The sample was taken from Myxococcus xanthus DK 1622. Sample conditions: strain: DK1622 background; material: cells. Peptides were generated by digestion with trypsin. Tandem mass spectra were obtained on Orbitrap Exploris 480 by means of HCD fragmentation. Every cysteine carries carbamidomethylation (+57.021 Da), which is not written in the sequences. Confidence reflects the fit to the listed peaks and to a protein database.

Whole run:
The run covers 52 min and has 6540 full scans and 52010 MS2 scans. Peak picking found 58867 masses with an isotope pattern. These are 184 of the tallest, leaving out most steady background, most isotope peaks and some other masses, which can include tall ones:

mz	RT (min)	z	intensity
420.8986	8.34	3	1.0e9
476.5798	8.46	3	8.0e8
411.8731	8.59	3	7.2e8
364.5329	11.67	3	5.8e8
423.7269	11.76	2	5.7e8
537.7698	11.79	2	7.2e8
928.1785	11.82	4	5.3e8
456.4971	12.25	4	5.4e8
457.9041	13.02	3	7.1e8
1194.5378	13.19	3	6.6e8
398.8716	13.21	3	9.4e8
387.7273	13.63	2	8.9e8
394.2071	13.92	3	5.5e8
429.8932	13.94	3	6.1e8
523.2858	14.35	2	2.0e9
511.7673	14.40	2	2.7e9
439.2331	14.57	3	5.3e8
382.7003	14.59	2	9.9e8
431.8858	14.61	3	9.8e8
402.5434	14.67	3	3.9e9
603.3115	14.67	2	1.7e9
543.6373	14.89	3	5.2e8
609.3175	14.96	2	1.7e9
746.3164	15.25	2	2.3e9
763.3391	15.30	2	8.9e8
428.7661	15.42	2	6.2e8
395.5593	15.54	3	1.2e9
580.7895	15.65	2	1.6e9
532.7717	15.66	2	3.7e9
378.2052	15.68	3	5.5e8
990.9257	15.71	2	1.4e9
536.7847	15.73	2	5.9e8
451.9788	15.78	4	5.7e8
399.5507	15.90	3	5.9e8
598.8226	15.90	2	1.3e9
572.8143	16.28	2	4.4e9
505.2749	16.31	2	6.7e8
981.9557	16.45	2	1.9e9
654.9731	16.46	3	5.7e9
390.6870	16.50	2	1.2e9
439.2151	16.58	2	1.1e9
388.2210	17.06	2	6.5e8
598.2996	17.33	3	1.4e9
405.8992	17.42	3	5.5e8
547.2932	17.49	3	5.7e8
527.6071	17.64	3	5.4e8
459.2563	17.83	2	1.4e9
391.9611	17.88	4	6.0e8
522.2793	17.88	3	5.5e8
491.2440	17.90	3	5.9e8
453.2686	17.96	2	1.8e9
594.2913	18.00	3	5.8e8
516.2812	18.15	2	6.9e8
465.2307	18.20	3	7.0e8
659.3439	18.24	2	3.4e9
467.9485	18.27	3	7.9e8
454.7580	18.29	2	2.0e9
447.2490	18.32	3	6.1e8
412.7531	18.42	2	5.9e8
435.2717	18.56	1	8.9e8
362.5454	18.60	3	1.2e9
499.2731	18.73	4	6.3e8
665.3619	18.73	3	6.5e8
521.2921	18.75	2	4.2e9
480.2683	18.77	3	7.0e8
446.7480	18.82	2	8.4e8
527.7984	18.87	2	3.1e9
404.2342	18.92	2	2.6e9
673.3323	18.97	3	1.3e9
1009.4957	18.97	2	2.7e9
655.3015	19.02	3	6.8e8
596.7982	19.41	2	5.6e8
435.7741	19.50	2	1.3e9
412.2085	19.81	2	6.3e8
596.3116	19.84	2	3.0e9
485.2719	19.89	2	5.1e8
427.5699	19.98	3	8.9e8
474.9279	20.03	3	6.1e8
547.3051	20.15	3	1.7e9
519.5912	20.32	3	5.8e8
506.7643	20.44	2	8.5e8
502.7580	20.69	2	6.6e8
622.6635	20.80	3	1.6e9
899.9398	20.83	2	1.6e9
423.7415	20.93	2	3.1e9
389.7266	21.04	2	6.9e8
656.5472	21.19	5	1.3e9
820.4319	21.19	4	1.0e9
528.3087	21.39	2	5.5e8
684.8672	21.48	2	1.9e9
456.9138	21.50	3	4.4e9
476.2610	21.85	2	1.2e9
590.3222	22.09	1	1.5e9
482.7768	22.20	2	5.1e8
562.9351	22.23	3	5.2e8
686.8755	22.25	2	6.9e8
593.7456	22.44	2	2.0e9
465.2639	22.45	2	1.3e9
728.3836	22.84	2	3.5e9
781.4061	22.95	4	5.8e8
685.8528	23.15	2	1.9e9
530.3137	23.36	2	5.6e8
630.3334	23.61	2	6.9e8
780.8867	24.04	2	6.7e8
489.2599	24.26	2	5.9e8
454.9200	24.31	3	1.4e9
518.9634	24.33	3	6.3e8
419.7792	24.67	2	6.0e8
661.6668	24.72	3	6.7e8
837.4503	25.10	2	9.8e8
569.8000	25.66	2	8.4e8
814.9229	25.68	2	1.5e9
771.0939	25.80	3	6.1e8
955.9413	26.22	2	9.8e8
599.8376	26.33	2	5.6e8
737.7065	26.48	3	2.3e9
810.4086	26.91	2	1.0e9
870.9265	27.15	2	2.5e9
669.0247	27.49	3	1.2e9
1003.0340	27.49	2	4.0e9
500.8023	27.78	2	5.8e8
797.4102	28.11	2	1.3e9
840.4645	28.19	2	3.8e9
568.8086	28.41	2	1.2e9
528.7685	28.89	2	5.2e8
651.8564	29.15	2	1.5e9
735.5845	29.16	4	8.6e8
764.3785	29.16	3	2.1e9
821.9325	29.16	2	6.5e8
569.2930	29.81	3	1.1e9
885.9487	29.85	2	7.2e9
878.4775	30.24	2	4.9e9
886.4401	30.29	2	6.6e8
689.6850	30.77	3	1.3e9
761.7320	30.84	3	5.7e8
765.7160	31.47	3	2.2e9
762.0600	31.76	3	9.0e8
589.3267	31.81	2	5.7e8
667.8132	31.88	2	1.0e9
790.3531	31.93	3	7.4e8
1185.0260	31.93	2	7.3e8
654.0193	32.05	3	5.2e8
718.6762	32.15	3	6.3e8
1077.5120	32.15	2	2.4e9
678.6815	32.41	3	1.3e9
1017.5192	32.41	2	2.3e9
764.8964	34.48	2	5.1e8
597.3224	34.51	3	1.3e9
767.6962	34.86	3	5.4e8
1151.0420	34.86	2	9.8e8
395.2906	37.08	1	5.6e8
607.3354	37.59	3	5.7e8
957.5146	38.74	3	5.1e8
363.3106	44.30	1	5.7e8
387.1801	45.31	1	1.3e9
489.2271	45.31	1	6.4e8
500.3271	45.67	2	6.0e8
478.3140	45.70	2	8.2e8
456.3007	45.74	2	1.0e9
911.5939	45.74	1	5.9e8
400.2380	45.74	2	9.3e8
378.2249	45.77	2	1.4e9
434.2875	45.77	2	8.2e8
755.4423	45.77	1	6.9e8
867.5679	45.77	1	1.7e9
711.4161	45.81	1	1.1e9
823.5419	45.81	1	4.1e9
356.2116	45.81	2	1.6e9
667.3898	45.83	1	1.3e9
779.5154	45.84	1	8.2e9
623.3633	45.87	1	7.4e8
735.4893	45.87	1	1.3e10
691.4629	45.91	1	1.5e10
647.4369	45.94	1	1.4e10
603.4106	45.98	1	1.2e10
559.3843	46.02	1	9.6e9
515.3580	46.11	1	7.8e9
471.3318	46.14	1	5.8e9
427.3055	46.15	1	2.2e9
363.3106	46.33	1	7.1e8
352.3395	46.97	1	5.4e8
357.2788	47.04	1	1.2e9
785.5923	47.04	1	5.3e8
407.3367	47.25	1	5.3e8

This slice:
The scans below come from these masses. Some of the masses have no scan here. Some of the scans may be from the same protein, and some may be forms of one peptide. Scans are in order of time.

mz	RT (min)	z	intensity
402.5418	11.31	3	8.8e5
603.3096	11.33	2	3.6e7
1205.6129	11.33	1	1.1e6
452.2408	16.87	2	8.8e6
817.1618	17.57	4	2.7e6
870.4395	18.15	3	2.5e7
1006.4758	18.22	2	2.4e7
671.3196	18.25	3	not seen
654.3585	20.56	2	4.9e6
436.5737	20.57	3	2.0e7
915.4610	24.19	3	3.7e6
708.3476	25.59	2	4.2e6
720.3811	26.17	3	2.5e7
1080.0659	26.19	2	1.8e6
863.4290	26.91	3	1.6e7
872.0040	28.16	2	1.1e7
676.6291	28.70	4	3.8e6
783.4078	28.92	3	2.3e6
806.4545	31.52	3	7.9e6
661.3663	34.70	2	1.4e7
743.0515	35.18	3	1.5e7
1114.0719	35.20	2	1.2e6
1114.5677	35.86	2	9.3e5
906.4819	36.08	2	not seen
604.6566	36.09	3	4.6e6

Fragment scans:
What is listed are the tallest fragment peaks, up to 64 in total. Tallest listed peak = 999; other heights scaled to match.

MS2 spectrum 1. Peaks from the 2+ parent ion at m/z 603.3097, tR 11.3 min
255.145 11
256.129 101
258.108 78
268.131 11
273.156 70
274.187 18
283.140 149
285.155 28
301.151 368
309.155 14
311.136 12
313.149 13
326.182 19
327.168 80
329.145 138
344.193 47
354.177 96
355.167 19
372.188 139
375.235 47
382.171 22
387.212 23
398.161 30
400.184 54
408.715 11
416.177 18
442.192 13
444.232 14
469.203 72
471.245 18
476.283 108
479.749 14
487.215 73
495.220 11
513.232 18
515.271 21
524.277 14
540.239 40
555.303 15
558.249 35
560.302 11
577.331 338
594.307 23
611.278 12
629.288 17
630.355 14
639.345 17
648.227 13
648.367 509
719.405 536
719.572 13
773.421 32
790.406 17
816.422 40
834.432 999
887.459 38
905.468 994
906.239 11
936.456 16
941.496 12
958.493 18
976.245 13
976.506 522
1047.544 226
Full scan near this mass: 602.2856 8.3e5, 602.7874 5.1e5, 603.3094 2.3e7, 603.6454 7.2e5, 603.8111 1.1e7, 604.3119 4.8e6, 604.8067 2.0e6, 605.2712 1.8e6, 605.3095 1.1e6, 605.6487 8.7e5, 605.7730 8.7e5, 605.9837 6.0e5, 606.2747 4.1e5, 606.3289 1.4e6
Fragment assignments: y2 +VR = 274.19 | y3 +T = 375.24 | y4 +T = 476.28 | y5 +T = 577.33 | y6 +A = 648.37 | y7 +A = 719.41 | y8 +D = 834.43 | y9 +A = 905.47 | y10 +A = 976.51 | y11 +A = 1047.54 | y11++ = 524.28 | b4 = 301.15 | b5 +A = 372.19 | b6 +D = 487.22 | b7 +A = 558.25 | b8 +A = 629.29 | y5-NH3 = 560.30 | y6-H2O = 630.36 | y8-H2O = 816.42 | y8-H2O++ = 408.72 | y9-H2O = 887.46 | y9-H2O++ = 444.23 | y10-H2O = 958.49 | y10-H2O++ = 479.75 | y11-H2O++ = 515.27 | b4-H2O = 283.14 | b5-H2O = 354.18 | b6-H2O = 469.20 | b7-H2O = 540.24 | b8-H2O = 611.28 | a4 = 273.16 | a5 = 344.19 | precursor-H2O++ = 594.31 | AAD internal = 258.11 | AAAA internal = 285.16 | AAAD internal = 329.15
Peptide candidates:
1) SAAAADAATTTVR (99%)
Protein: Glycosyl transferase, group 1 (MXAN_2992, Q1D822)

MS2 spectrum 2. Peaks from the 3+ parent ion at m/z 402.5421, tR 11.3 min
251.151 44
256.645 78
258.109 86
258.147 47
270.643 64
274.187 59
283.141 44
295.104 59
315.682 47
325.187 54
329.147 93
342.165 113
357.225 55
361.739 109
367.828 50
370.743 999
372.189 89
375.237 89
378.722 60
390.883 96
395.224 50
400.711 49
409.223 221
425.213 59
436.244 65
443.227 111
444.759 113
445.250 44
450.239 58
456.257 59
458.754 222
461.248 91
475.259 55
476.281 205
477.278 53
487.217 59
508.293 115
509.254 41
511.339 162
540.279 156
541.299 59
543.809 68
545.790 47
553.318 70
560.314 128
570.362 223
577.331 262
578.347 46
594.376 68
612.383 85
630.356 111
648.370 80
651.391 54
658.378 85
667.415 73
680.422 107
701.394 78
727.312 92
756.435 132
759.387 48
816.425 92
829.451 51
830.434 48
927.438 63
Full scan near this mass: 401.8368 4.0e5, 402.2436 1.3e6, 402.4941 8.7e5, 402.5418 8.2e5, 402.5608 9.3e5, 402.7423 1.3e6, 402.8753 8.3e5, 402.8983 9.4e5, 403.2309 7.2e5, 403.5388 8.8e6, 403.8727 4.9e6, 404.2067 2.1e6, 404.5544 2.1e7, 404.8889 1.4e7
Same neutral mass as scan 1, at another charge and at about the same time. Recurring here: scan 1's b5, b6, y2, y3, y4, y5 and y6.
Fragment assignments: y2 +VR = 274.19 | y3 +T = 375.24 | y4 +T = 476.28 | y5 +T = 577.33 | y6 +A = 648.37 | b5 = 372.19 | b6 +D = 487.22 | y3-H2O = 357.23 | y6-H2O = 630.36 | y6-H2O++ = 315.68 | y7-H2O = 701.39 | y8-H2O = 816.43 | b4-H2O = 283.14 | AAD internal = 258.11 | AAAD internal = 329.15
Peptide candidates:
1) SAAAADAATTTVR (99%)
Protein: Glycosyl transferase, group 1 (MXAN_2992, Q1D822)

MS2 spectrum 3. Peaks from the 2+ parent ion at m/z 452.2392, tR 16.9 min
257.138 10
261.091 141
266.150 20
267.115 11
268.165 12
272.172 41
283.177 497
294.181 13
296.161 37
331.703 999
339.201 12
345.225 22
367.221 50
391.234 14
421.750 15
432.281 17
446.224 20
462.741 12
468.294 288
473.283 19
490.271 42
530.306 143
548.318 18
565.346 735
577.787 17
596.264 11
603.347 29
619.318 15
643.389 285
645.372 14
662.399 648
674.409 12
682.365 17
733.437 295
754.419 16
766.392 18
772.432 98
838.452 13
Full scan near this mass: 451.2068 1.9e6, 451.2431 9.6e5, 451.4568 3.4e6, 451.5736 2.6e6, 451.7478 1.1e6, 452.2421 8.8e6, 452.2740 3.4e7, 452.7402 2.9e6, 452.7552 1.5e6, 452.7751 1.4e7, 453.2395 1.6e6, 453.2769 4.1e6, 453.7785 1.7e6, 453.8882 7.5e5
Fragment assignments: y3 +VAR = 345.23 | y4 +Q = 473.28 | y5 +G = 530.31 | y6 +L = 643.39 | y7 +E = 772.43 | b2 +ME = 261.09 | y7-H2O = 754.42
Peptide candidates:
1) MELGQVAR (99%)
Protein: Glycosyl transferase, group 1 (MXAN_2992, Q1D822)

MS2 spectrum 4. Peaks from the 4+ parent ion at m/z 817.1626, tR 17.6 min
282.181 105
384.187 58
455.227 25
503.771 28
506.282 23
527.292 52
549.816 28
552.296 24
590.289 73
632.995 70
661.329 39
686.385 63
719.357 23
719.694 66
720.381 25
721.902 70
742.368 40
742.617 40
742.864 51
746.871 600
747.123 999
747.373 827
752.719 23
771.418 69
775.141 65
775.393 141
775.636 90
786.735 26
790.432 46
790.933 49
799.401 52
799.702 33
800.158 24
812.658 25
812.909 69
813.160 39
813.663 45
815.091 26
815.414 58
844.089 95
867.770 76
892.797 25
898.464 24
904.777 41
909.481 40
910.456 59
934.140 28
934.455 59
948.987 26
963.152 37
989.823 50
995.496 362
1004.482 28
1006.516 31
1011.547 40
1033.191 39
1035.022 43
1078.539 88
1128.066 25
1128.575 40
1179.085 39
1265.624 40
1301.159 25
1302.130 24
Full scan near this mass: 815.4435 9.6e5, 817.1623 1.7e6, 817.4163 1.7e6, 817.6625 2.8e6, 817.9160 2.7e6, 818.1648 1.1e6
Fragment assignments: y6 = 590.29 | y7 +A = 661.33 | y11++ = 549.82 | y14++ +ATT = 686.39 | y15++ +A = 721.90 | y16++ +H = 790.43 | y16+++ = 527.29 | y18++ +SE = 898.46 | y19++ +T = 948.99 | y19+++ = 633.00 | y20++ +D = 1006.52 | y21++ +G = 1035.02 | y22++ +S = 1078.54 | y22+++ = 719.36 | y23++ +V = 1128.07 | y26++ +SST = 1265.62 | y26+++ = 844.09 | y27++ +A = 1301.16 | y27+++ = 867.77 | y29+++ +AQ = 934.14 | y30+++ +S = 963.15 | y31+++ +P = 995.50 | y31++++ = 746.87 | y32+++ +I = 1033.19 | y32++++ = 775.14 | y33++++ +P = 799.40 | b3 +API = 282.18 | b10 = 910.46 | b28+++ = 892.80 | precursor-H2O++++ = 812.66 | precursor-NH3++++ = 812.91 | PSAQ internal = 384.19 | PSAQA internal = 455.23 | y31++++ isotope = 747.12 | y31++++ 2nd isotope = 747.37 | y32++++ isotope = 775.39 | y16++ isotope = 790.93 | precursor-NH3++++ isotope = 813.16 | y23++ isotope = 1128.58
Peptide candidates:
1) APIPSAQASSTVSGDTSEHAATTPVVK(me)APSSSGR (80%)
2) another sequence or form (20%)
Protein: Glycosyl transferase, group 1 (MXAN_2992, Q1D822), if the peptide is right

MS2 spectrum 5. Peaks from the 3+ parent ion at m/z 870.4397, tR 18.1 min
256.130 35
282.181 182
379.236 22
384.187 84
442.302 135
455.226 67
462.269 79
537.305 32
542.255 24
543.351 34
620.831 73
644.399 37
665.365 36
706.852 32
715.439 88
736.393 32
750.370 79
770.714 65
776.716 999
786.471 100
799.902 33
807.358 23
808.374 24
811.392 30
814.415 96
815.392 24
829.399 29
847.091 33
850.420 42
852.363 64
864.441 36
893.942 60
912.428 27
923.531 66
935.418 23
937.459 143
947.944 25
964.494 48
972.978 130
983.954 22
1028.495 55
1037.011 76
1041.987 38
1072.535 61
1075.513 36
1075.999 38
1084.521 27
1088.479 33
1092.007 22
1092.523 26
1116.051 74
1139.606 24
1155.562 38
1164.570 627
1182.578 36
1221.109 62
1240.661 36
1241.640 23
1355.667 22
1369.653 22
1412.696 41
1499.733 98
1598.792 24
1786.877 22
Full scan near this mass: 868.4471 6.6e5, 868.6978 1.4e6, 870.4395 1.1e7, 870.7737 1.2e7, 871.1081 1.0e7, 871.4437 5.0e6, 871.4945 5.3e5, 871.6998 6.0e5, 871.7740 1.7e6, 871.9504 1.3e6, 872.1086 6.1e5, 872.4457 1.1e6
Fragment assignments: y4 = 442.30 | y5 +T = 543.35 | y6 +T = 644.40 | y7 +A = 715.44 | y8 +A = 786.47 | y9 +H = 923.53 | y9++ = 462.27 | y11 +SE = 1139.61 | y12 +T = 1240.66 | y12++ = 620.83 | y13 +D = 1355.67 | y14 +G = 1412.70 | y14++ = 706.85 | y15 +S = 1499.73 | y15++ = 750.37 | y16 +V = 1598.79 | y16++ = 799.90 | y17++ +T = 850.42 | y18 +S = 1786.88 | y18++ = 893.94 | y19++ +S = 937.46 | y20++ +A = 972.98 | y21++ +Q = 1037.01 | y22++ +A = 1072.54 | y23++ +S = 1116.05 | y24++ +P = 1164.57 | y24+++ = 776.72 | y25++ +I = 1221.11 | y25+++ = 814.42 | b3 +API = 282.18 | b4 +P = 379.24 | b6 +SA = 537.31 | b7 +Q = 665.37 | b8 +A = 736.39 | b15 = 1369.65 | b19++ = 912.43 | b20++ +A = 947.94 | b23++ +ATT = 1084.52 | b25++ +PV = 1182.58 | y21-NH3++ = 1028.50 | y24-H2O++ = 1155.56 | b23-H2O++ = 1075.51 | b23-NH3++ = 1076.00 | precursor-H2O+++ = 864.44 | PSA internal = 256.13 | PSAQ internal = 384.19 | PSAQA internal = 455.23 | PSAQAS internal = 542.26
Peptide candidates:
1) APIPSAQASSTVSGDTSEHAATTPVVK (99%)
Protein: Glycosyl transferase, group 1 (MXAN_2992, Q1D822)

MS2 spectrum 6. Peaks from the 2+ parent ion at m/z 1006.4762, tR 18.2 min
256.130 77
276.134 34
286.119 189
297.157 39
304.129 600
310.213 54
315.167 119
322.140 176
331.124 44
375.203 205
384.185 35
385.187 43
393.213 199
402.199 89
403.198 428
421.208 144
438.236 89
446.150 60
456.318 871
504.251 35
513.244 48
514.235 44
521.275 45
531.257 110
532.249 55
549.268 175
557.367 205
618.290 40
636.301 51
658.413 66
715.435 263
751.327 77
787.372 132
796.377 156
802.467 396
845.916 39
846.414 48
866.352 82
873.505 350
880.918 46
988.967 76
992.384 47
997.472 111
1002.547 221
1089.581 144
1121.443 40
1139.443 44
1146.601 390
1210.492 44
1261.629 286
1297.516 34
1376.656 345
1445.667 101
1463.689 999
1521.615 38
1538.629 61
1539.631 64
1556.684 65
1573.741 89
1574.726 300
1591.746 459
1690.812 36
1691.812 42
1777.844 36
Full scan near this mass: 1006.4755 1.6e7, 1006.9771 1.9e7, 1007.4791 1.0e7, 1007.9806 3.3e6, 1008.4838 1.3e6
Fragment assignments: y4 = 456.32 | y5 +T = 557.37 | y6 +T = 658.41 | y7 +G = 715.44 | y8 +S = 802.47 | y9 +A = 873.51 | y10 +E = 1002.55 | y11 +S = 1089.58 | y12 +G = 1146.60 | y13 +D = 1261.63 | y14 +D = 1376.66 | y15 +S = 1463.69 | y16 +Q = 1591.75 | y16++ = 796.38 | y17 +V = 1690.81 | y17++ = 845.92 | y18 +S = 1777.84 | b3 +FSS = 322.14 | b4 +V = 421.21 | b5 +Q = 549.27 | b6 +S = 636.30 | b7 +D = 751.33 | b8 +D = 866.35 | b11 +GSE = 1139.44 | b12 +A = 1210.49 | b13 +S = 1297.52 | y15-H2O = 1445.67 | y16-H2O = 1573.74 | y16-NH3 = 1574.73 | y16-H2O++ = 787.37 | y18-NH3++ = 880.92 | b3-H2O = 304.13 | b4-H2O = 403.20 | b5-H2O = 531.26 | b6-H2O = 618.29 | b11-H2O = 1121.44 | b16-H2O = 1538.63 | a4 = 393.21 | a5 = 521.28 | precursor-H2O++ = 997.47 | SVQ-H2O internal = 297.16 | PIV internal = 310.21 | SVQ internal = 315.17 | QSD internal = 331.12 | SSVQ internal = 402.20 | QSDD internal = 446.15 | y17++ isotope = 846.41 | b16-H2O isotope = 1539.63 | y17 isotope = 1691.81
Peptide candidates:
1) FSSVQSDDGSEASGTTPIVK (99%)
Protein: Glycosyl transferase, group 1 (MXAN_2992, Q1D822)

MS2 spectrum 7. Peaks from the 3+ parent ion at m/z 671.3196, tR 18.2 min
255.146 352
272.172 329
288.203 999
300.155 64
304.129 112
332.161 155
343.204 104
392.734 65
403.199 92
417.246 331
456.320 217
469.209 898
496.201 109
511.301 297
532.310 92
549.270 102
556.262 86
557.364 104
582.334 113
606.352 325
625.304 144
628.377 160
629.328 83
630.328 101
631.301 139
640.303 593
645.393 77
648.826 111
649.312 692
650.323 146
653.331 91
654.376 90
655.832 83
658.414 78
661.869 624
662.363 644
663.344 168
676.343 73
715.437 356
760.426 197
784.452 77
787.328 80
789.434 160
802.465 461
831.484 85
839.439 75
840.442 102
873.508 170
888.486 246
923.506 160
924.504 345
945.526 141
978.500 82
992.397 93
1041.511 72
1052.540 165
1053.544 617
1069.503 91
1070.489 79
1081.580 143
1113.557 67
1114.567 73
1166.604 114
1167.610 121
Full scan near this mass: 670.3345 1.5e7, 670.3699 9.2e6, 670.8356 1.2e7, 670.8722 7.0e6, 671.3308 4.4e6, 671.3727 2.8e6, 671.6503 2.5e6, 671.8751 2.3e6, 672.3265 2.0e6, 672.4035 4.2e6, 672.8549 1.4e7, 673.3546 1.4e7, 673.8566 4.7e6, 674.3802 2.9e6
The same neutral mass as scan 6, in a different charge state and at about the same time. Recurring here: scan 6's b5, y4, y5, y6, y7, y8 and y9.
Fragment assignments: y4 = 456.32 | y5 +T = 557.36 | y6 +T = 658.41 | y7 +G = 715.44 | y8 +S = 802.47 | y9 +A = 873.51 | b5 = 549.27 | y8-H2O = 784.45 | y8-H2O++ = 392.73 | b3-H2O = 304.13 | b4-H2O = 403.20 | b10-H2O = 992.40
Peptide candidates:
1) FSSVQSDDGSEASGTTPIVK (90%)
Protein: Glycosyl transferase, group 1 (MXAN_2992, Q1D822)
Another precursor seems to contribute: EIGAIARPDEIR [z=2] - y2 = 288.20 | b3 = 300.16 | y3 = 417.25 | y5 = 629.33 | b10 = 1052.54

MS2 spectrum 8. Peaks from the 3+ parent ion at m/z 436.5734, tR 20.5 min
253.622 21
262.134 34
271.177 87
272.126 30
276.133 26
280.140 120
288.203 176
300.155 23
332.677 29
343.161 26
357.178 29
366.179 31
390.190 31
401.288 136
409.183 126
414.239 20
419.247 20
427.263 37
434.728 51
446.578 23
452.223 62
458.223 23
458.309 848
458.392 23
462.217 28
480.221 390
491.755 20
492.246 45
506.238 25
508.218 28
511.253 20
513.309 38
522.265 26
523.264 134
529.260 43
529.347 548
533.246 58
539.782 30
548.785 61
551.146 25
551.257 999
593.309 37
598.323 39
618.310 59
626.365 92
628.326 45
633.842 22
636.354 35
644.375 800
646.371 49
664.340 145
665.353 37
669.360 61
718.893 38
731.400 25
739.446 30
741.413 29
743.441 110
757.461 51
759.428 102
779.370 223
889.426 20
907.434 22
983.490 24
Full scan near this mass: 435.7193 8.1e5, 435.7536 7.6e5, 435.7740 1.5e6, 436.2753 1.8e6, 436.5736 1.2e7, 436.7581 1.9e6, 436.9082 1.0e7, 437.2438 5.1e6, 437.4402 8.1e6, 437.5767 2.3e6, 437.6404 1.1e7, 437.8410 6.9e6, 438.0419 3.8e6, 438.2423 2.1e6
Fragment assignments: y2 +IR = 288.20 | y3 +L = 401.29 | y4 +G = 458.31 | y5 +A = 529.35 | y6 +D = 644.38 | y7 +L = 757.46 | b3 +AHA = 280.14 | b4 +E = 409.18 | b5 +A = 480.22 | b6 +A = 551.26 | b6++ = 276.13 | b7 +L = 664.34 | b7++ = 332.68 | b8 +D = 779.37 | b8++ = 390.19 | b10 +AG = 907.43 | y2-NH3 = 271.18 | y6-H2O = 626.37 | y7-H2O = 739.45 | b3-H2O = 262.13 | b5-H2O = 462.22 | b6-H2O = 533.25 | b10-H2O = 889.43 | a5 = 452.22 | a6 = 523.26 | AEA internal = 272.13 | ALD internal = 300.16 | AEAA internal = 343.16 | LDAG internal = 357.18
Peptide candidates:
1) AHAEAALDAGLIR (99%)
Protein: Glycosyl transferase, group 1 (MXAN_2992, Q1D822)

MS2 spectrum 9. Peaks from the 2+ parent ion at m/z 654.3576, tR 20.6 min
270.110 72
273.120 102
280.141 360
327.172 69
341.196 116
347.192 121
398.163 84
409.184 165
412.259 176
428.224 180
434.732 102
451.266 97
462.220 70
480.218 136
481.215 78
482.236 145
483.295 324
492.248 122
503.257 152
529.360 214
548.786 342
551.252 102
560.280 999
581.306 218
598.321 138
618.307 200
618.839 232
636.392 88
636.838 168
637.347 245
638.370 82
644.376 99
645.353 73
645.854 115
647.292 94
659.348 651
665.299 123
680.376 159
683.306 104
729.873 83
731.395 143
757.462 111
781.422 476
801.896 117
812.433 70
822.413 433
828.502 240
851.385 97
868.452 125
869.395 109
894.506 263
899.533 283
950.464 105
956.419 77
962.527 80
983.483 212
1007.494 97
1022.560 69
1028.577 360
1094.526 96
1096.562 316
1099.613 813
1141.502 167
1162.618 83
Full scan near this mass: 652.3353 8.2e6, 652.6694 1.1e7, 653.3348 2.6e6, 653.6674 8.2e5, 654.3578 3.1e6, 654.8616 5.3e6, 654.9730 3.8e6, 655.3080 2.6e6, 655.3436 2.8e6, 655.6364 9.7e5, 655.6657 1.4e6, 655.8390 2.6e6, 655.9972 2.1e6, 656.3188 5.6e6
The same neutral mass as scan 8, at another charge and at about the same time. Shared peaks include scan 8's b3, b4, b5, y6 and y7.
Fragment assignments: y6 = 644.38 | y7 +L = 757.46 | y8 +A = 828.50 | y9 +A = 899.53 | y10 +E = 1028.58 | y11 +A = 1099.61 | y12++ +H = 618.84 | b3 +AHA = 280.14 | b4 +E = 409.18 | b5 +A = 480.22 | precursor-H2O++ = 645.35 | precursor-H2O++ isotope = 645.85
Peptide candidates:
1) AHAEAALDAGLIR (99%)
Protein: Glycosyl transferase, group 1 (MXAN_2992, Q1D822)
Another precursor seems to contribute: NAHSATTWSGQYVGGAEAR [z=3] - b5 = 481.22 | y5 = 503.26 | y6 = 560.28 | y7 = 659.35 | y8 = 822.41 | b8 = 869.40 | b9 = 956.42 | y10 = 1007.49 | y11 = 1094.53 | b11 = 1141.50

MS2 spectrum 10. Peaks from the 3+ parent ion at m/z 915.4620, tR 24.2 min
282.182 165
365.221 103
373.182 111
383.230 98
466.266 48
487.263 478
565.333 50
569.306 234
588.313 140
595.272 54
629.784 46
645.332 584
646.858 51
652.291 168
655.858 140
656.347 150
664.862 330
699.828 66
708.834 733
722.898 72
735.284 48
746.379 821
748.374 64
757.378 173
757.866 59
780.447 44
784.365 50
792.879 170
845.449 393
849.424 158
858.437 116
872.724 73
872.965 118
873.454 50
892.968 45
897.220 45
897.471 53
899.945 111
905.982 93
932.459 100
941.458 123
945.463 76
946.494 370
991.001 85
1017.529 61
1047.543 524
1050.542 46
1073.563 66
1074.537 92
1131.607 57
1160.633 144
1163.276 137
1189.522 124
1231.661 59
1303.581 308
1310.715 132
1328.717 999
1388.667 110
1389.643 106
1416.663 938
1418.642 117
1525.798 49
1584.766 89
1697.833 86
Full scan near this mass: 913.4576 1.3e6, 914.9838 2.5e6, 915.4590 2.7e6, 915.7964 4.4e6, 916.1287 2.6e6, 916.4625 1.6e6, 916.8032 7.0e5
Fragment assignments: y4 = 487.26 | y5 +T = 588.31 | y6 +G = 645.33 | y7 +T = 746.38 | y8 +V = 845.45 | y9 +T = 946.49 | y10 +T = 1047.54 | y11 +L = 1160.63 | y12 +A = 1231.66 | y13 +P = 1328.72 | y13++ = 664.86 | b3 +RSE = 373.18 | b5 +PV = 569.31 | b7 +ST = 757.38 | b8 +T = 858.44 | b9 +S = 945.46 | b11 +ED = 1189.52 | b11++ = 595.27 | b12 +N = 1303.58 | b12++ = 652.29 | b13 +L = 1416.66 | b13++ = 708.83 | b15 +PA = 1584.77 | b15++ = 792.88 | b16 +L = 1697.83 | b16++ = 849.42 | b17++ +T = 899.95 | b20++ +TVT = 1050.54 | y13-H2O = 1310.72 | y13-H2O++ = 655.86 | b13-H2O++ = 699.83 | b15-NH3++ = 784.37 | b18-H2O++ = 941.46 | b19-H2O++ = 991.00 | a13 = 1388.67 | LPA internal = 282.18 | PALT internal = 383.23
Peptide candidates:
1) RSEPVSTTSEDNLPALTTVTGTPTNR (99%)
Protein: Glycosyl transferase, group 1 (MXAN_2992, Q1D822)

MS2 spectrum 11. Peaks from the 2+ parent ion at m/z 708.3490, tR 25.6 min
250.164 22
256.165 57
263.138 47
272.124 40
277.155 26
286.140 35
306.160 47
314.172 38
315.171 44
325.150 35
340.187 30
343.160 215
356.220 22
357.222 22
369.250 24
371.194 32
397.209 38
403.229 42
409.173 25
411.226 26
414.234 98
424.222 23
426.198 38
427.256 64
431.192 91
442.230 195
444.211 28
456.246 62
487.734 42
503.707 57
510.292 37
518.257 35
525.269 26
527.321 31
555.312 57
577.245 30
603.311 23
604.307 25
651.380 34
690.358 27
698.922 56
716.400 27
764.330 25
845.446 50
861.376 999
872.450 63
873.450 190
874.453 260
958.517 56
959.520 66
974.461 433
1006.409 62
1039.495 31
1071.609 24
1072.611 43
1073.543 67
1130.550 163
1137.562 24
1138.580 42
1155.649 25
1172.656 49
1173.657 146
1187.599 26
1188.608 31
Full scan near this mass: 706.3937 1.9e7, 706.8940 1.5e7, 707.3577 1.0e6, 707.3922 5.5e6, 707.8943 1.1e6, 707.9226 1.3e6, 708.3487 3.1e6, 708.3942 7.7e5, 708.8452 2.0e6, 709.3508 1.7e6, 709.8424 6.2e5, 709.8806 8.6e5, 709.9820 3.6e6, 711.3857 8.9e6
Fragment assignments: y3 +VER = 403.23 | y4 +D = 518.26 | y6 +MD = 764.33 | y7 +P = 861.38 | y7++ = 431.19 | y8 +L = 974.46 | y8++ = 487.73 | y10 +GV = 1130.55 | b3 +ADV = 286.14 | b4 +G = 343.16 | b5 +V = 442.23 | b6 +L = 555.31 | b4-H2O = 325.15 | b5-H2O = 424.22 | a5 = 414.23 | a6 = 527.32 | VGV internal = 256.17 | DVG internal = 272.12 | VGVL internal = 369.25 | DVGV internal = 371.19
Peptide candidates:
1) ADVGVLPMDDVER (90%)
Protein: Glycosyl transferase, group 1 (MXAN_2992, Q1D822)

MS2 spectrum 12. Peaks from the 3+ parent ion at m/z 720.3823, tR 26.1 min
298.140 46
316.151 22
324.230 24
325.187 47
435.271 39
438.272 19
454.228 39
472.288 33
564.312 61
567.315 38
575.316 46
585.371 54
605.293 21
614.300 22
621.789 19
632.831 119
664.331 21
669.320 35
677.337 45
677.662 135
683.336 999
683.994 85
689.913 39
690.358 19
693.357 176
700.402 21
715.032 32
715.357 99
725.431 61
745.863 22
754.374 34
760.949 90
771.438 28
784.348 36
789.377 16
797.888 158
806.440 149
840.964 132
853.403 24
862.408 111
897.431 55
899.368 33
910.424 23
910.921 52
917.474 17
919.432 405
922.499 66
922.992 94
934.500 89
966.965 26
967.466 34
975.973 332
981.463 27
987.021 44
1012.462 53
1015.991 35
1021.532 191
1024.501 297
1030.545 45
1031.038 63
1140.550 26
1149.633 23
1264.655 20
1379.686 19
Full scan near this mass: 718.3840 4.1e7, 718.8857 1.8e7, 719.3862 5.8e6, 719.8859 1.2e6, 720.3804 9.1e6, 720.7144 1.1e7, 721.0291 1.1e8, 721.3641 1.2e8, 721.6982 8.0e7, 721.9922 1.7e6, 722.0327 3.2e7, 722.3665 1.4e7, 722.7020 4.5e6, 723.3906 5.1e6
Fragment assignments: y4 = 472.29 | y5 +L = 585.37 | y6 +D = 700.40 | y7 +A = 771.44 | y13++ = 689.91 | y14++ +A = 725.43 | y15++ +A = 760.95 | y16++ +C = 840.96 | y17++ +Y = 922.50 | y18++ +E = 987.02 | y19++ +S = 1030.55 | b3 +VSE = 316.15 | y19-H2O++ = 1021.53 | b3-H2O = 298.14
Peptide candidates:
1) VSEYCAAGRPIIAADLPVTR (99%)
Protein: Glycosyl transferase, group 1 (MXAN_2992, Q1D822)
Another precursor seems to contribute: IPLNESQDDKSQIEEFIR [z=3] - b3 = 324.23 | y3 = 435.27 | b4 = 438.27 | y4 = 564.31 | b5 = 567.32 | y5 = 693.36 | y6 = 806.44 | b8 = 897.43 | y7 = 934.50 | b9 = 1012.46 | b10 = 1140.55 | y9 = 1149.63 | y10 = 1264.66 | y11 = 1379.69

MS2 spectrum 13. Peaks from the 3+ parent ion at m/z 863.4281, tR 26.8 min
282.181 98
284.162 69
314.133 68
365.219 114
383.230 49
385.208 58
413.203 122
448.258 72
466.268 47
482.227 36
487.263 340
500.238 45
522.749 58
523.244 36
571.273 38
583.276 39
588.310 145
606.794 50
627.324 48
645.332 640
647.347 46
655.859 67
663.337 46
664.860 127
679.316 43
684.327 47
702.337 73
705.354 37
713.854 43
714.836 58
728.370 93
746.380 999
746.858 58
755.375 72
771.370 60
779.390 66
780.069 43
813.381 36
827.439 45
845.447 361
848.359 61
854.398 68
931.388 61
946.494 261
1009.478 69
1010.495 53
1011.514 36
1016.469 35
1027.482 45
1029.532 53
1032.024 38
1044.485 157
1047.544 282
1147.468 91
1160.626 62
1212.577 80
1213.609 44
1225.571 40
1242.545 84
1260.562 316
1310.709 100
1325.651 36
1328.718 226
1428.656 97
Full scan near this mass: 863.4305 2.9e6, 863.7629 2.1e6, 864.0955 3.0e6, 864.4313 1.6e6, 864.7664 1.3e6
Against scan 10, this peptide measures about 156.10 Da lighter. Shared peaks include that scan's y6, y7, y8, y9, y10, y11, y13 and y13++. Moved by the same mass: that scan's b5 to 413.20 (b4 here), b8 to 702.34 (b7 here), b12 to 1147.47 (b11 here), b13 to 1260.56 (b12 here), b15 to 1428.66 (b14 here).
Fragment assignments: y4 = 487.26 | y5 +T = 588.31 | y6 +G = 645.33 | y7 +T = 746.38 | y8 +V = 845.45 | y9 +T = 946.49 | y10 +T = 1047.54 | y11 +L = 1160.63 | y13 +PA = 1328.72 | y13++ = 664.86 | b3 +SEP = 314.13 | b4 +V = 413.20 | b5 +S = 500.24 | b7 +TT = 702.34 | b11 = 1147.47 | b12 +L = 1260.56 | b14 +PA = 1428.66 | y6-H2O = 627.32 | y7-H2O = 728.37 | y8-H2O = 827.44 | y10-H2O = 1029.53 | y13-H2O = 1310.71 | y13-H2O++ = 655.86 | b5-H2O = 482.23 | b6-H2O = 583.28 | b7-H2O = 684.33 | b12-H2O = 1242.55 | a4 = 385.21 | LPA internal = 282.18 | PVS internal = 284.16 | PALT internal = 383.23
Peptide candidates:
1) SEPVSTTSEDNLPALTTVTGTPTNR (99%)
Protein: Glycosyl transferase, group 1 (MXAN_2992, Q1D822)

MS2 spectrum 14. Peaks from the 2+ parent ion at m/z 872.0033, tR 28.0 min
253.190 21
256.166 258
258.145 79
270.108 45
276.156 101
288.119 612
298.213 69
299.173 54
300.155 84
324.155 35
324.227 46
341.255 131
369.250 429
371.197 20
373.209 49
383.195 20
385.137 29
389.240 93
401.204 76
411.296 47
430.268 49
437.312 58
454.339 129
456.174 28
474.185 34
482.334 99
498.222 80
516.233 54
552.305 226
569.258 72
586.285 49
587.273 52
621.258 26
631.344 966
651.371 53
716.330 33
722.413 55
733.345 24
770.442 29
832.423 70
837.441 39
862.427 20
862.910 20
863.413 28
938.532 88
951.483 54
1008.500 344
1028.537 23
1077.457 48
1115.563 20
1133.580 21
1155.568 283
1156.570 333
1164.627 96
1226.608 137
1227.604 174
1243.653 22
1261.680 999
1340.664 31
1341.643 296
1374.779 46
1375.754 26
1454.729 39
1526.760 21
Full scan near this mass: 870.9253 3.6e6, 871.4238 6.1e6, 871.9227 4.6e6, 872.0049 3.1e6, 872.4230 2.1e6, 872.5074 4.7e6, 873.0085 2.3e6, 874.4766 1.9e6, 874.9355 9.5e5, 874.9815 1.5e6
Fragment assignments: y4 = 430.27 | y8 = 770.44 | y10 +PA = 938.53 | y12 +PE = 1164.63 | y13 +P = 1261.68 | y13++ = 631.34 | b3 +LAA = 256.17 | b4 +L = 369.25 | b5 +L = 482.33 | a4 = 341.26 | a5 = 454.34 | ALL internal = 298.21 | PPE internal = 324.16 | LLP internal = 324.23
Peptide candidates:
1) LAALLPPEPAPTAAPVSK (90%)
Protein: Glycosyl transferase, group 1 (MXAN_2992, Q1D822)
Another precursor seems to contribute: SEALNAFGNDAVYIEK [z=2] - y2 = 276.16 | b3 = 288.12 | y3 = 389.24 | b4 = 401.20 | y4 = 552.31 | b6 = 586.29 | y5 = 651.37 | y6 = 722.41 | y7 = 837.44 | y8 = 951.48 | y9 = 1008.50 | y10 = 1155.57 | y11 = 1226.61

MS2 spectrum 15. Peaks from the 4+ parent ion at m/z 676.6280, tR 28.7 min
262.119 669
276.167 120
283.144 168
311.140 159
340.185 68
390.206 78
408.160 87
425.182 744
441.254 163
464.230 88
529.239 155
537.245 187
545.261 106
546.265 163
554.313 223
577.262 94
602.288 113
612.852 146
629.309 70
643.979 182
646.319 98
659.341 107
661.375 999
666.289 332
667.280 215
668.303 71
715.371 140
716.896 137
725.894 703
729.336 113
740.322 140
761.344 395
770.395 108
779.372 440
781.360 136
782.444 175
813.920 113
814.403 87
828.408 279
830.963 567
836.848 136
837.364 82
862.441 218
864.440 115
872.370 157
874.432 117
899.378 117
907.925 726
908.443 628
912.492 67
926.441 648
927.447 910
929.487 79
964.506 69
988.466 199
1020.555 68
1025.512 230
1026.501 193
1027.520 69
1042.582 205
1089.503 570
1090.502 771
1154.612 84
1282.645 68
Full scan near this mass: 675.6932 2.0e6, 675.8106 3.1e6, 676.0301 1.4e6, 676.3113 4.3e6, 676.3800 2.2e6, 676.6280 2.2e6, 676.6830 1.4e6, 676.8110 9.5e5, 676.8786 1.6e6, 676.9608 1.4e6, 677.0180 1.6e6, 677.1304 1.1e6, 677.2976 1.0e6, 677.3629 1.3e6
Fragment assignments: y8 = 929.49 | y11++ +PVV = 612.85 | y12++ +P = 661.38 | y12+++ = 441.25 | y13++ +E = 725.89 | y14++ +I = 782.44 | y15++ +P = 830.96 | y15+++ = 554.31 | b9 = 1042.58 | y13-H2O++ = 716.90 | PIE internal = 340.19
Peptide candidates:
1) LIKTELETNPIEPPVVMGAPLRER isolated at M+1 (90%)
Protein: Glycosyl transferase, group 1 (MXAN_2992, Q1D822)

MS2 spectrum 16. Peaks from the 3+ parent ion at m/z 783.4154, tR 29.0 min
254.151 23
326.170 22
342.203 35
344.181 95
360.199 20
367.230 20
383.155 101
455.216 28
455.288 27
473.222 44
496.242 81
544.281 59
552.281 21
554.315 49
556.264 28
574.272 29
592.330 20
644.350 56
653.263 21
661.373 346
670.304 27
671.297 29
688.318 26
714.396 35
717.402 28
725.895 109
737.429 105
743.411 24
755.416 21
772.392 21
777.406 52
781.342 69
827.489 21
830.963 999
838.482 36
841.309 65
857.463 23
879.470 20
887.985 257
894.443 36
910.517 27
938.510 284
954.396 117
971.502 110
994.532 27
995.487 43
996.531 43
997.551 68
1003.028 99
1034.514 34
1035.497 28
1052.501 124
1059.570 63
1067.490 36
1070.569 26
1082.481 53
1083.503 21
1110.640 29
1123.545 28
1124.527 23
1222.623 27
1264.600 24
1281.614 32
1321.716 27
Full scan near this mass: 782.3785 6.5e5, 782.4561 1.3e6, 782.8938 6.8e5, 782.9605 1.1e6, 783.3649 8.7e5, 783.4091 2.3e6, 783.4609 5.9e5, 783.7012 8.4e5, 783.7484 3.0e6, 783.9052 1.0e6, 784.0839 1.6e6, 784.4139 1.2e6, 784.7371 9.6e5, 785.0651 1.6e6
Fragment assignments: y12++ = 661.37 | y13++ +E = 725.90 | y15++ +PI = 830.96 | y16++ +N = 887.99 | y17++ +T = 938.51 | y18++ +E = 1003.03 | y19++ +L = 1059.57 | b3 +TEL = 344.18 | b4 +E = 473.22 | b5 +T = 574.27 | b6 +N = 688.32 | y16-NH3++ = 879.47 | b3-H2O = 326.17 | b4-H2O = 455.22 | b5-H2O = 556.26 | b6-H2O = 670.30 | precursor-H2O+++ = 777.41
Peptide candidates:
1) TELETNPIEPPVVMGAPLRER (90%)
Protein: Glycosyl transferase, group 1 (MXAN_2992, Q1D822)
Another precursor seems to contribute: LVELLSATPPPTVAR [z=2] - b3 = 342.20 | b4 = 455.29 | y7 = 737.43 | b8 = 827.49 | y8 = 838.48

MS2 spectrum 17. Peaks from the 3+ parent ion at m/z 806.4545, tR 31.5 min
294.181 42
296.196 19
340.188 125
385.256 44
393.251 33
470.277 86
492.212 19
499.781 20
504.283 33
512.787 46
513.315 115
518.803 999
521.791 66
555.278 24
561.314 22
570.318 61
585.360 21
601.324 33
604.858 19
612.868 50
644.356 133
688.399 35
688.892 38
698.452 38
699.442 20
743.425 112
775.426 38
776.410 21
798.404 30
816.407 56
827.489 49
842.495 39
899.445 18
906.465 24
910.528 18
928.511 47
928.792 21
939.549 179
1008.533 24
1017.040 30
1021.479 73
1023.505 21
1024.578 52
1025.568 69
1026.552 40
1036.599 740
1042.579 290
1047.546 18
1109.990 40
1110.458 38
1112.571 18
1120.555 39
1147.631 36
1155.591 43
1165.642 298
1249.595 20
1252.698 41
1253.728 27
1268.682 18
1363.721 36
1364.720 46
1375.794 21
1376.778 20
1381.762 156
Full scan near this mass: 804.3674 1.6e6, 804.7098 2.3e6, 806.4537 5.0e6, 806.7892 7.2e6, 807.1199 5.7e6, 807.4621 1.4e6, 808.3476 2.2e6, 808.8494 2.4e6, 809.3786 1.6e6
Fragment assignments: y3 +PLR = 385.26 | y5 +GA = 513.32 | y6 +M = 644.36 | y7 +V = 743.43 | y8 +V = 842.50 | y9 +P = 939.55 | y9++ = 470.28 | y10 +P = 1036.60 | y10++ = 518.80 | y11 +E = 1165.64 | y13++ +PI = 688.40 | b5 = 585.36 | b6 +L = 698.45 | b7 +E = 827.49 | b9 +TN = 1042.58 | b9++ = 521.79 | b10++ +P = 570.32 | b12 +IE = 1381.76 | y11-H2O = 1147.63 | b8-H2O = 910.53 | b9-H2O = 1024.58 | b9-H2O++ = 512.79 | b10-H2O++ = 561.31 | b19-NH3++ = 1008.53 | PPV internal = 294.18 | PVV internal = 296.20 | PIE internal = 340.19 | PPVV internal = 393.25
Peptide candidates:
1) LIKTELETNPIEPPVVMGAPLR (99%)
Protein: Glycosyl transferase, group 1 (MXAN_2992, Q1D822)

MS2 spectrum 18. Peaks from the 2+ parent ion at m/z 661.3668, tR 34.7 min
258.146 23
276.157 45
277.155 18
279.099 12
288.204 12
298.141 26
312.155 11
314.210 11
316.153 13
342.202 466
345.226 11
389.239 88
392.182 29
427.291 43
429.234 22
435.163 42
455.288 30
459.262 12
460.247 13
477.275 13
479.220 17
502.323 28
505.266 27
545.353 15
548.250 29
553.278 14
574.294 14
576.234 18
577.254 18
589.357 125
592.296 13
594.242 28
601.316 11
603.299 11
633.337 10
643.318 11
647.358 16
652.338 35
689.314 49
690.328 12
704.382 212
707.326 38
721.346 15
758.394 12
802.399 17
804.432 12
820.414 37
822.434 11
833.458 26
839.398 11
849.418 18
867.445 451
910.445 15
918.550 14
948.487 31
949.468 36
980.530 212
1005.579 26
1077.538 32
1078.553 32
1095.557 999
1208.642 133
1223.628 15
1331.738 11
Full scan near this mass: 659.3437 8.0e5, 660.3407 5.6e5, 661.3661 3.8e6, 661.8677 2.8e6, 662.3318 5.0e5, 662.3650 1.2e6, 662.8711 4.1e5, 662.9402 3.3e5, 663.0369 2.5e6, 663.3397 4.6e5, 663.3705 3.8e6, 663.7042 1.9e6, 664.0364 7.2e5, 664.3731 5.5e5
Fragment assignments: y2 +EK = 276.16 | y3 +L = 389.24 | y4 +L = 502.32 | y5 +S = 589.36 | y6 +D = 704.38 | y7 +Y = 867.45 | y8 +L = 980.53 | y9 +D = 1095.56 | y10 +L = 1208.64 | b3 +LLD = 342.20 | b4 +L = 455.29 | b7 +YDS = 820.41 | y2-H2O = 258.15 | y9-H2O = 1077.54 | b7-H2O = 802.40 | a3 = 314.21 | a4 = 427.29 | LY internal = 277.16 | YD internal = 279.10 | DSL-H2O internal = 298.14 | DSL internal = 316.15 | DLY internal = 392.18 | DSLL internal = 429.23 | LDLY internal = 505.27
Peptide candidates:
1) LLDLYDSLLEK (99%)
Protein: Glycosyl transferase, group 1 (MXAN_2992, Q1D822)

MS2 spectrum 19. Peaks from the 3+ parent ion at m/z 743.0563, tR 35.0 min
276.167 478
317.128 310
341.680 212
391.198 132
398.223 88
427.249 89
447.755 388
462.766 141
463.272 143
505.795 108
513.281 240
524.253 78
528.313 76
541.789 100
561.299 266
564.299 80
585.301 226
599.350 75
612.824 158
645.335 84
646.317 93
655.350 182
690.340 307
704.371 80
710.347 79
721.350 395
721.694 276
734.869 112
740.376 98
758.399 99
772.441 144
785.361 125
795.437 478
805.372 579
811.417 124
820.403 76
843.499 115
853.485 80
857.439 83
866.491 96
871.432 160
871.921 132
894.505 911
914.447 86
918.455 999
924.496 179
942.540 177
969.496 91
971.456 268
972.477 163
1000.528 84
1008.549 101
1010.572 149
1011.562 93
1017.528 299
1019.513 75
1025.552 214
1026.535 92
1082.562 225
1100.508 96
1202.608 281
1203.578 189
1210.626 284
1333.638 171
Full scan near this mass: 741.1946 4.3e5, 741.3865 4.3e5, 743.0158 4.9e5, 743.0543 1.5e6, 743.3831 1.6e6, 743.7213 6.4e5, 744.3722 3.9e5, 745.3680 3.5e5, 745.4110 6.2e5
Fragment assignments: y2 +TR = 276.17 | y3 +D = 391.20 | y5 +GL = 561.30 | y6 +E = 690.34 | y7 +D = 805.37 | y8 +L = 918.46 | y9 +V = 1017.53 | y11 +GQ = 1202.61 | y12 +M = 1333.64 | b5 = 585.30 | b6++ +P = 341.68 | b7 +L = 795.44 | b7++ = 398.22 | b8 +V = 894.51 | b8++ = 447.76 | b9 +M = 1025.55 | b9++ = 513.28 | b10 +G = 1082.56 | b10++ = 541.79 | b11 +Q = 1210.63 | b12++ +V = 655.35 | y10-H2O++ = 564.30 | MGQ internal = 317.13
Peptide candidates:
1) AREDLPLVMGQVLDEGLDTR (90%)
Protein: Glycosyl transferase, group 1 (MXAN_2992, Q1D822)

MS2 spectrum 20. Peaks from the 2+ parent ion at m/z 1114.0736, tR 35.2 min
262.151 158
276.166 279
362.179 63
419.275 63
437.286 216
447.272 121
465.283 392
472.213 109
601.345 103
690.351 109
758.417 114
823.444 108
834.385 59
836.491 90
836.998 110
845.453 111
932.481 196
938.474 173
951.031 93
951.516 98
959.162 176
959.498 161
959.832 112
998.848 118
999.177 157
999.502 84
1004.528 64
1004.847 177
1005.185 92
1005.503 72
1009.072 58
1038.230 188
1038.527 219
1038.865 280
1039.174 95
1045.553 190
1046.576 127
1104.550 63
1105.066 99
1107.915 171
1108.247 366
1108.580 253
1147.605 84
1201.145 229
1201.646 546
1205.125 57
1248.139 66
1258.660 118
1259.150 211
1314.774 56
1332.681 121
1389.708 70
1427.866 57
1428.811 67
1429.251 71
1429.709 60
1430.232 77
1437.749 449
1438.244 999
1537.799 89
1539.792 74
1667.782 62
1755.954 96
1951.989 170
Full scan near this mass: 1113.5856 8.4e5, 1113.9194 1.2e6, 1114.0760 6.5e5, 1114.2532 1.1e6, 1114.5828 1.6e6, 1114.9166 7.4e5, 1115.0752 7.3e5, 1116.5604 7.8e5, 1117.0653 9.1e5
Fragment assignments: y2 +TR = 276.17 | y6 = 690.35 | y16 = 1755.95 | b4 = 472.21 | b14 = 1537.80 | b18 = 1951.99 | y9-H2O = 999.50 | precursor-H2O++ = 1105.07
Peptide candidates:
1) AREDLPLVMGQVLDEGLDTR (60%)
2) another sequence or form (40%)
Protein: Glycosyl transferase, group 1 (MXAN_2992, Q1D822), if the peptide is right

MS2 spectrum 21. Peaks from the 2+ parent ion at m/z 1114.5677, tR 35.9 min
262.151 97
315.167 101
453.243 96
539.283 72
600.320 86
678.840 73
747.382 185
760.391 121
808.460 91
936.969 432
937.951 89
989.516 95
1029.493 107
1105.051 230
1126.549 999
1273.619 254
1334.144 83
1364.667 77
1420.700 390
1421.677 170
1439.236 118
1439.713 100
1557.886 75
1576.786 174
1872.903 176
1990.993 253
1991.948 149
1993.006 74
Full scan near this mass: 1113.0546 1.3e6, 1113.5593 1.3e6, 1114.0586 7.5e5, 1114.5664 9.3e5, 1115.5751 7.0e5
Fragment assignments: y7 = 760.39 | y10 +PGD = 1029.49 | y11 +P = 1126.55 | y12 +F = 1273.62 | y13 +F = 1420.70 | y15 +GV = 1576.79 | y19 = 1872.90 | y19++ = 936.97 | b9 = 808.46 | PAGAGV internal = 453.24
Peptide candidates:
1) ELIPAGAGVFFPPGDSQALADR (90%)
Protein: Glycosyl transferase, group 1 (MXAN_2992, Q1D822)

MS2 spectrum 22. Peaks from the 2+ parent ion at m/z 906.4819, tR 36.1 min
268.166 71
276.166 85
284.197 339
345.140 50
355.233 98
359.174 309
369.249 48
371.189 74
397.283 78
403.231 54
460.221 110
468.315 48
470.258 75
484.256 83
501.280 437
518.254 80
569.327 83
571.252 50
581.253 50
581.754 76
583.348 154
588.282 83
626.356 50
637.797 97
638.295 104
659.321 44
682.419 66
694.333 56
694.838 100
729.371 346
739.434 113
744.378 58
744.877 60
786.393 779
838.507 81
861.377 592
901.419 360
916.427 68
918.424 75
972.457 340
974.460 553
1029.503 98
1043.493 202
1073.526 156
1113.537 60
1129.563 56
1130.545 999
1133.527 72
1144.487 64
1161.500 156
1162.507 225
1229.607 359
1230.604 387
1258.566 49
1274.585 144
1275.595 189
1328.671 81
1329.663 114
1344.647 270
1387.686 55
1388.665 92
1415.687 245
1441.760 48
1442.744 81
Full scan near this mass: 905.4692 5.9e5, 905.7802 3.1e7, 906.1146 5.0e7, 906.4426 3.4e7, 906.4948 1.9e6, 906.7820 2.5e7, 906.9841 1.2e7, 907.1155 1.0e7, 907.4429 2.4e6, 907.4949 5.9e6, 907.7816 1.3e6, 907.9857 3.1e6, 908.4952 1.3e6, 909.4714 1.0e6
Against scan 11, this peptide measures about 396.27 Da heavier. Shared peaks include that scan's y3, y4, y7, y8 and y10. Moved by the same mass: scan 11's b3 to 682.42 (b7 here), b4 to 739.43 (b8 here), b5 to 838.51 (b9 here).
Fragment assignments: y3 +VER = 403.23 | y4 +D = 518.25 | y7 +PMD = 861.38 | y8 +L = 974.46 | y9 +V = 1073.53 | y10 +G = 1130.55 | y11 +V = 1229.61 | y12 +D = 1344.65 | y13 +A = 1415.69 | b3 +VLA = 284.20 | b4 +L = 397.28 | b5 +A = 468.32 | b6 +D = 583.35 | b7 +V = 682.42 | b8 +G = 739.43 | b9 +V = 838.51 | y10-NH3 = 1113.54 | LALA internal = 369.25 | y11 isotope = 1230.60
Peptide candidates:
1) VLALADVGVLPMDDVER (99%)
Protein: Glycosyl transferase, group 1 (MXAN_2992, Q1D822)

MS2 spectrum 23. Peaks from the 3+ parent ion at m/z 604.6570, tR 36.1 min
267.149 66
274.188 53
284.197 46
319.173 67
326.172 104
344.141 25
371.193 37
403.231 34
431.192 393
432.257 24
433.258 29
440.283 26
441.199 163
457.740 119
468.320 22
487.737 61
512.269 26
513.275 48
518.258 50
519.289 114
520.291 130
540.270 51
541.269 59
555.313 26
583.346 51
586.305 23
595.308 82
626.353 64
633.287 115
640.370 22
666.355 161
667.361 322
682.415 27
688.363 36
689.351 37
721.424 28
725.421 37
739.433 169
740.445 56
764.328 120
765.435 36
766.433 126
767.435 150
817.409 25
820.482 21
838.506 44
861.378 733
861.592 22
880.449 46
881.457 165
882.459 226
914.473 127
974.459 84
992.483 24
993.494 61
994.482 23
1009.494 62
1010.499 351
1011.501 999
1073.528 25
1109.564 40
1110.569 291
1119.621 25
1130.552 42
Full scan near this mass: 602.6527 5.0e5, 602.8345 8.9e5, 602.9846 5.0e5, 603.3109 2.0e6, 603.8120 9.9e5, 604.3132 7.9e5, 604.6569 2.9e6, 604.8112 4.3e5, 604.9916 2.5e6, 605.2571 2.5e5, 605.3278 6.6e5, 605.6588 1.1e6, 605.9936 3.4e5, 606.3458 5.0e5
The same neutral mass as scan 22, at another charge and at about the same time. Shared peaks include scan 22's b8, b9, y3, y4, y7, y8, y9 and y10.
Fragment assignments: y3 +VER = 403.23 | y4 +D = 518.26 | y5 +D = 633.29 | y6 +M = 764.33 | y7 +P = 861.38 | y7++ = 431.19 | y8 +L = 974.46 | y8++ = 487.74 | y9 +V = 1073.53 | y10 +G = 1130.55 | b3 +VLA = 284.20 | b5 +LA = 468.32 | b6 +D = 583.35 | b7 +V = 682.42 | b8 +G = 739.43 | b9 +V = 838.51 | b8-H2O = 721.42 | ALAD internal = 371.19
Peptide candidates:
1) VLALADVGVLPMDDVER (99%)
Protein: Glycosyl transferase, group 1 (MXAN_2992, Q1D822)

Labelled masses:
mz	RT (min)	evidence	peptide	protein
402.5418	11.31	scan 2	SAAAADAATTTVR	Glycosyl transferase, group 1 (Q1D822)
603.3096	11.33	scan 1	SAAAADAATTTVR	Glycosyl transferase, group 1 (Q1D822)
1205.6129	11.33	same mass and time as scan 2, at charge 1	SAAAADAATTTVR	Glycosyl transferase, group 1 (Q1D822)
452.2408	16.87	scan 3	MELGQVAR	Glycosyl transferase, group 1 (Q1D822)
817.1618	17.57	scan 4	APIPSAQASSTVSGDTSEHAATTPVVK(me)APSSSGR (uncertain)	Glycosyl transferase, group 1 (Q1D822), if the peptide is right
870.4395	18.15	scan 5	APIPSAQASSTVSGDTSEHAATTPVVK	Glycosyl transferase, group 1 (Q1D822)
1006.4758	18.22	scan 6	FSSVQSDDGSEASGTTPIVK	Glycosyl transferase, group 1 (Q1D822)
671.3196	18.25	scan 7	FSSVQSDDGSEASGTTPIVK	Glycosyl transferase, group 1 (Q1D822)
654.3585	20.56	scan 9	AHAEAALDAGLIR	Glycosyl transferase, group 1 (Q1D822)
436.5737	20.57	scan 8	AHAEAALDAGLIR	Glycosyl transferase, group 1 (Q1D822)
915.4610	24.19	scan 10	RSEPVSTTSEDNLPALTTVTGTPTNR	Glycosyl transferase, group 1 (Q1D822)
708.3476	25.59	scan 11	ADVGVLPMDDVER	Glycosyl transferase, group 1 (Q1D822)
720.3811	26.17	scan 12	VSEYCAAGRPIIAADLPVTR	Glycosyl transferase, group 1 (Q1D822)
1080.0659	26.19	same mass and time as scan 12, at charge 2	VSEYCAAGRPIIAADLPVTR	Glycosyl transferase, group 1 (Q1D822)
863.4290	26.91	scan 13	SEPVSTTSEDNLPALTTVTGTPTNR	Glycosyl transferase, group 1 (Q1D822)
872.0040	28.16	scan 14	LAALLPPEPAPTAAPVSK	Glycosyl transferase, group 1 (Q1D822)
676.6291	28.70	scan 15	LIKTELETNPIEPPVVMGAPLRER isolated at M+1	Glycosyl transferase, group 1 (Q1D822)
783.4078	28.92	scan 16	TELETNPIEPPVVMGAPLRER	Glycosyl transferase, group 1 (Q1D822)
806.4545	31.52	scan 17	LIKTELETNPIEPPVVMGAPLR	Glycosyl transferase, group 1 (Q1D822)
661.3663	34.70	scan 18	LLDLYDSLLEK	Glycosyl transferase, group 1 (Q1D822)
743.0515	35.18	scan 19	AREDLPLVMGQVLDEGLDTR	Glycosyl transferase, group 1 (Q1D822)
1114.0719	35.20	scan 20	AREDLPLVMGQVLDEGLDTR (uncertain)	Glycosyl transferase, group 1 (Q1D822), if the peptide is right
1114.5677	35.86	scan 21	ELIPAGAGVFFPPGDSQALADR	Glycosyl transferase, group 1 (Q1D822)
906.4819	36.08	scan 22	VLALADVGVLPMDDVER	Glycosyl transferase, group 1 (Q1D822)
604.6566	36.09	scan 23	VLALADVGVLPMDDVER	Glycosyl transferase, group 1 (Q1D822)

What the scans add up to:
- Scans 1, 2, 3, 5, 6, 7, 8, 9, 10, 11, 12, 13, 14, 15, 16, 17, 18, 19, 21, 22 and 23: 17 peptides of Glycosyl transferase, group 1 (MXAN_2992, Q1D822). These scans cover residues 237-253, 264-305, 317-337, 340-394, 411-467, 523-549 and 557-576 of its 1030 residues. Scans 4 and 20 may belong here too.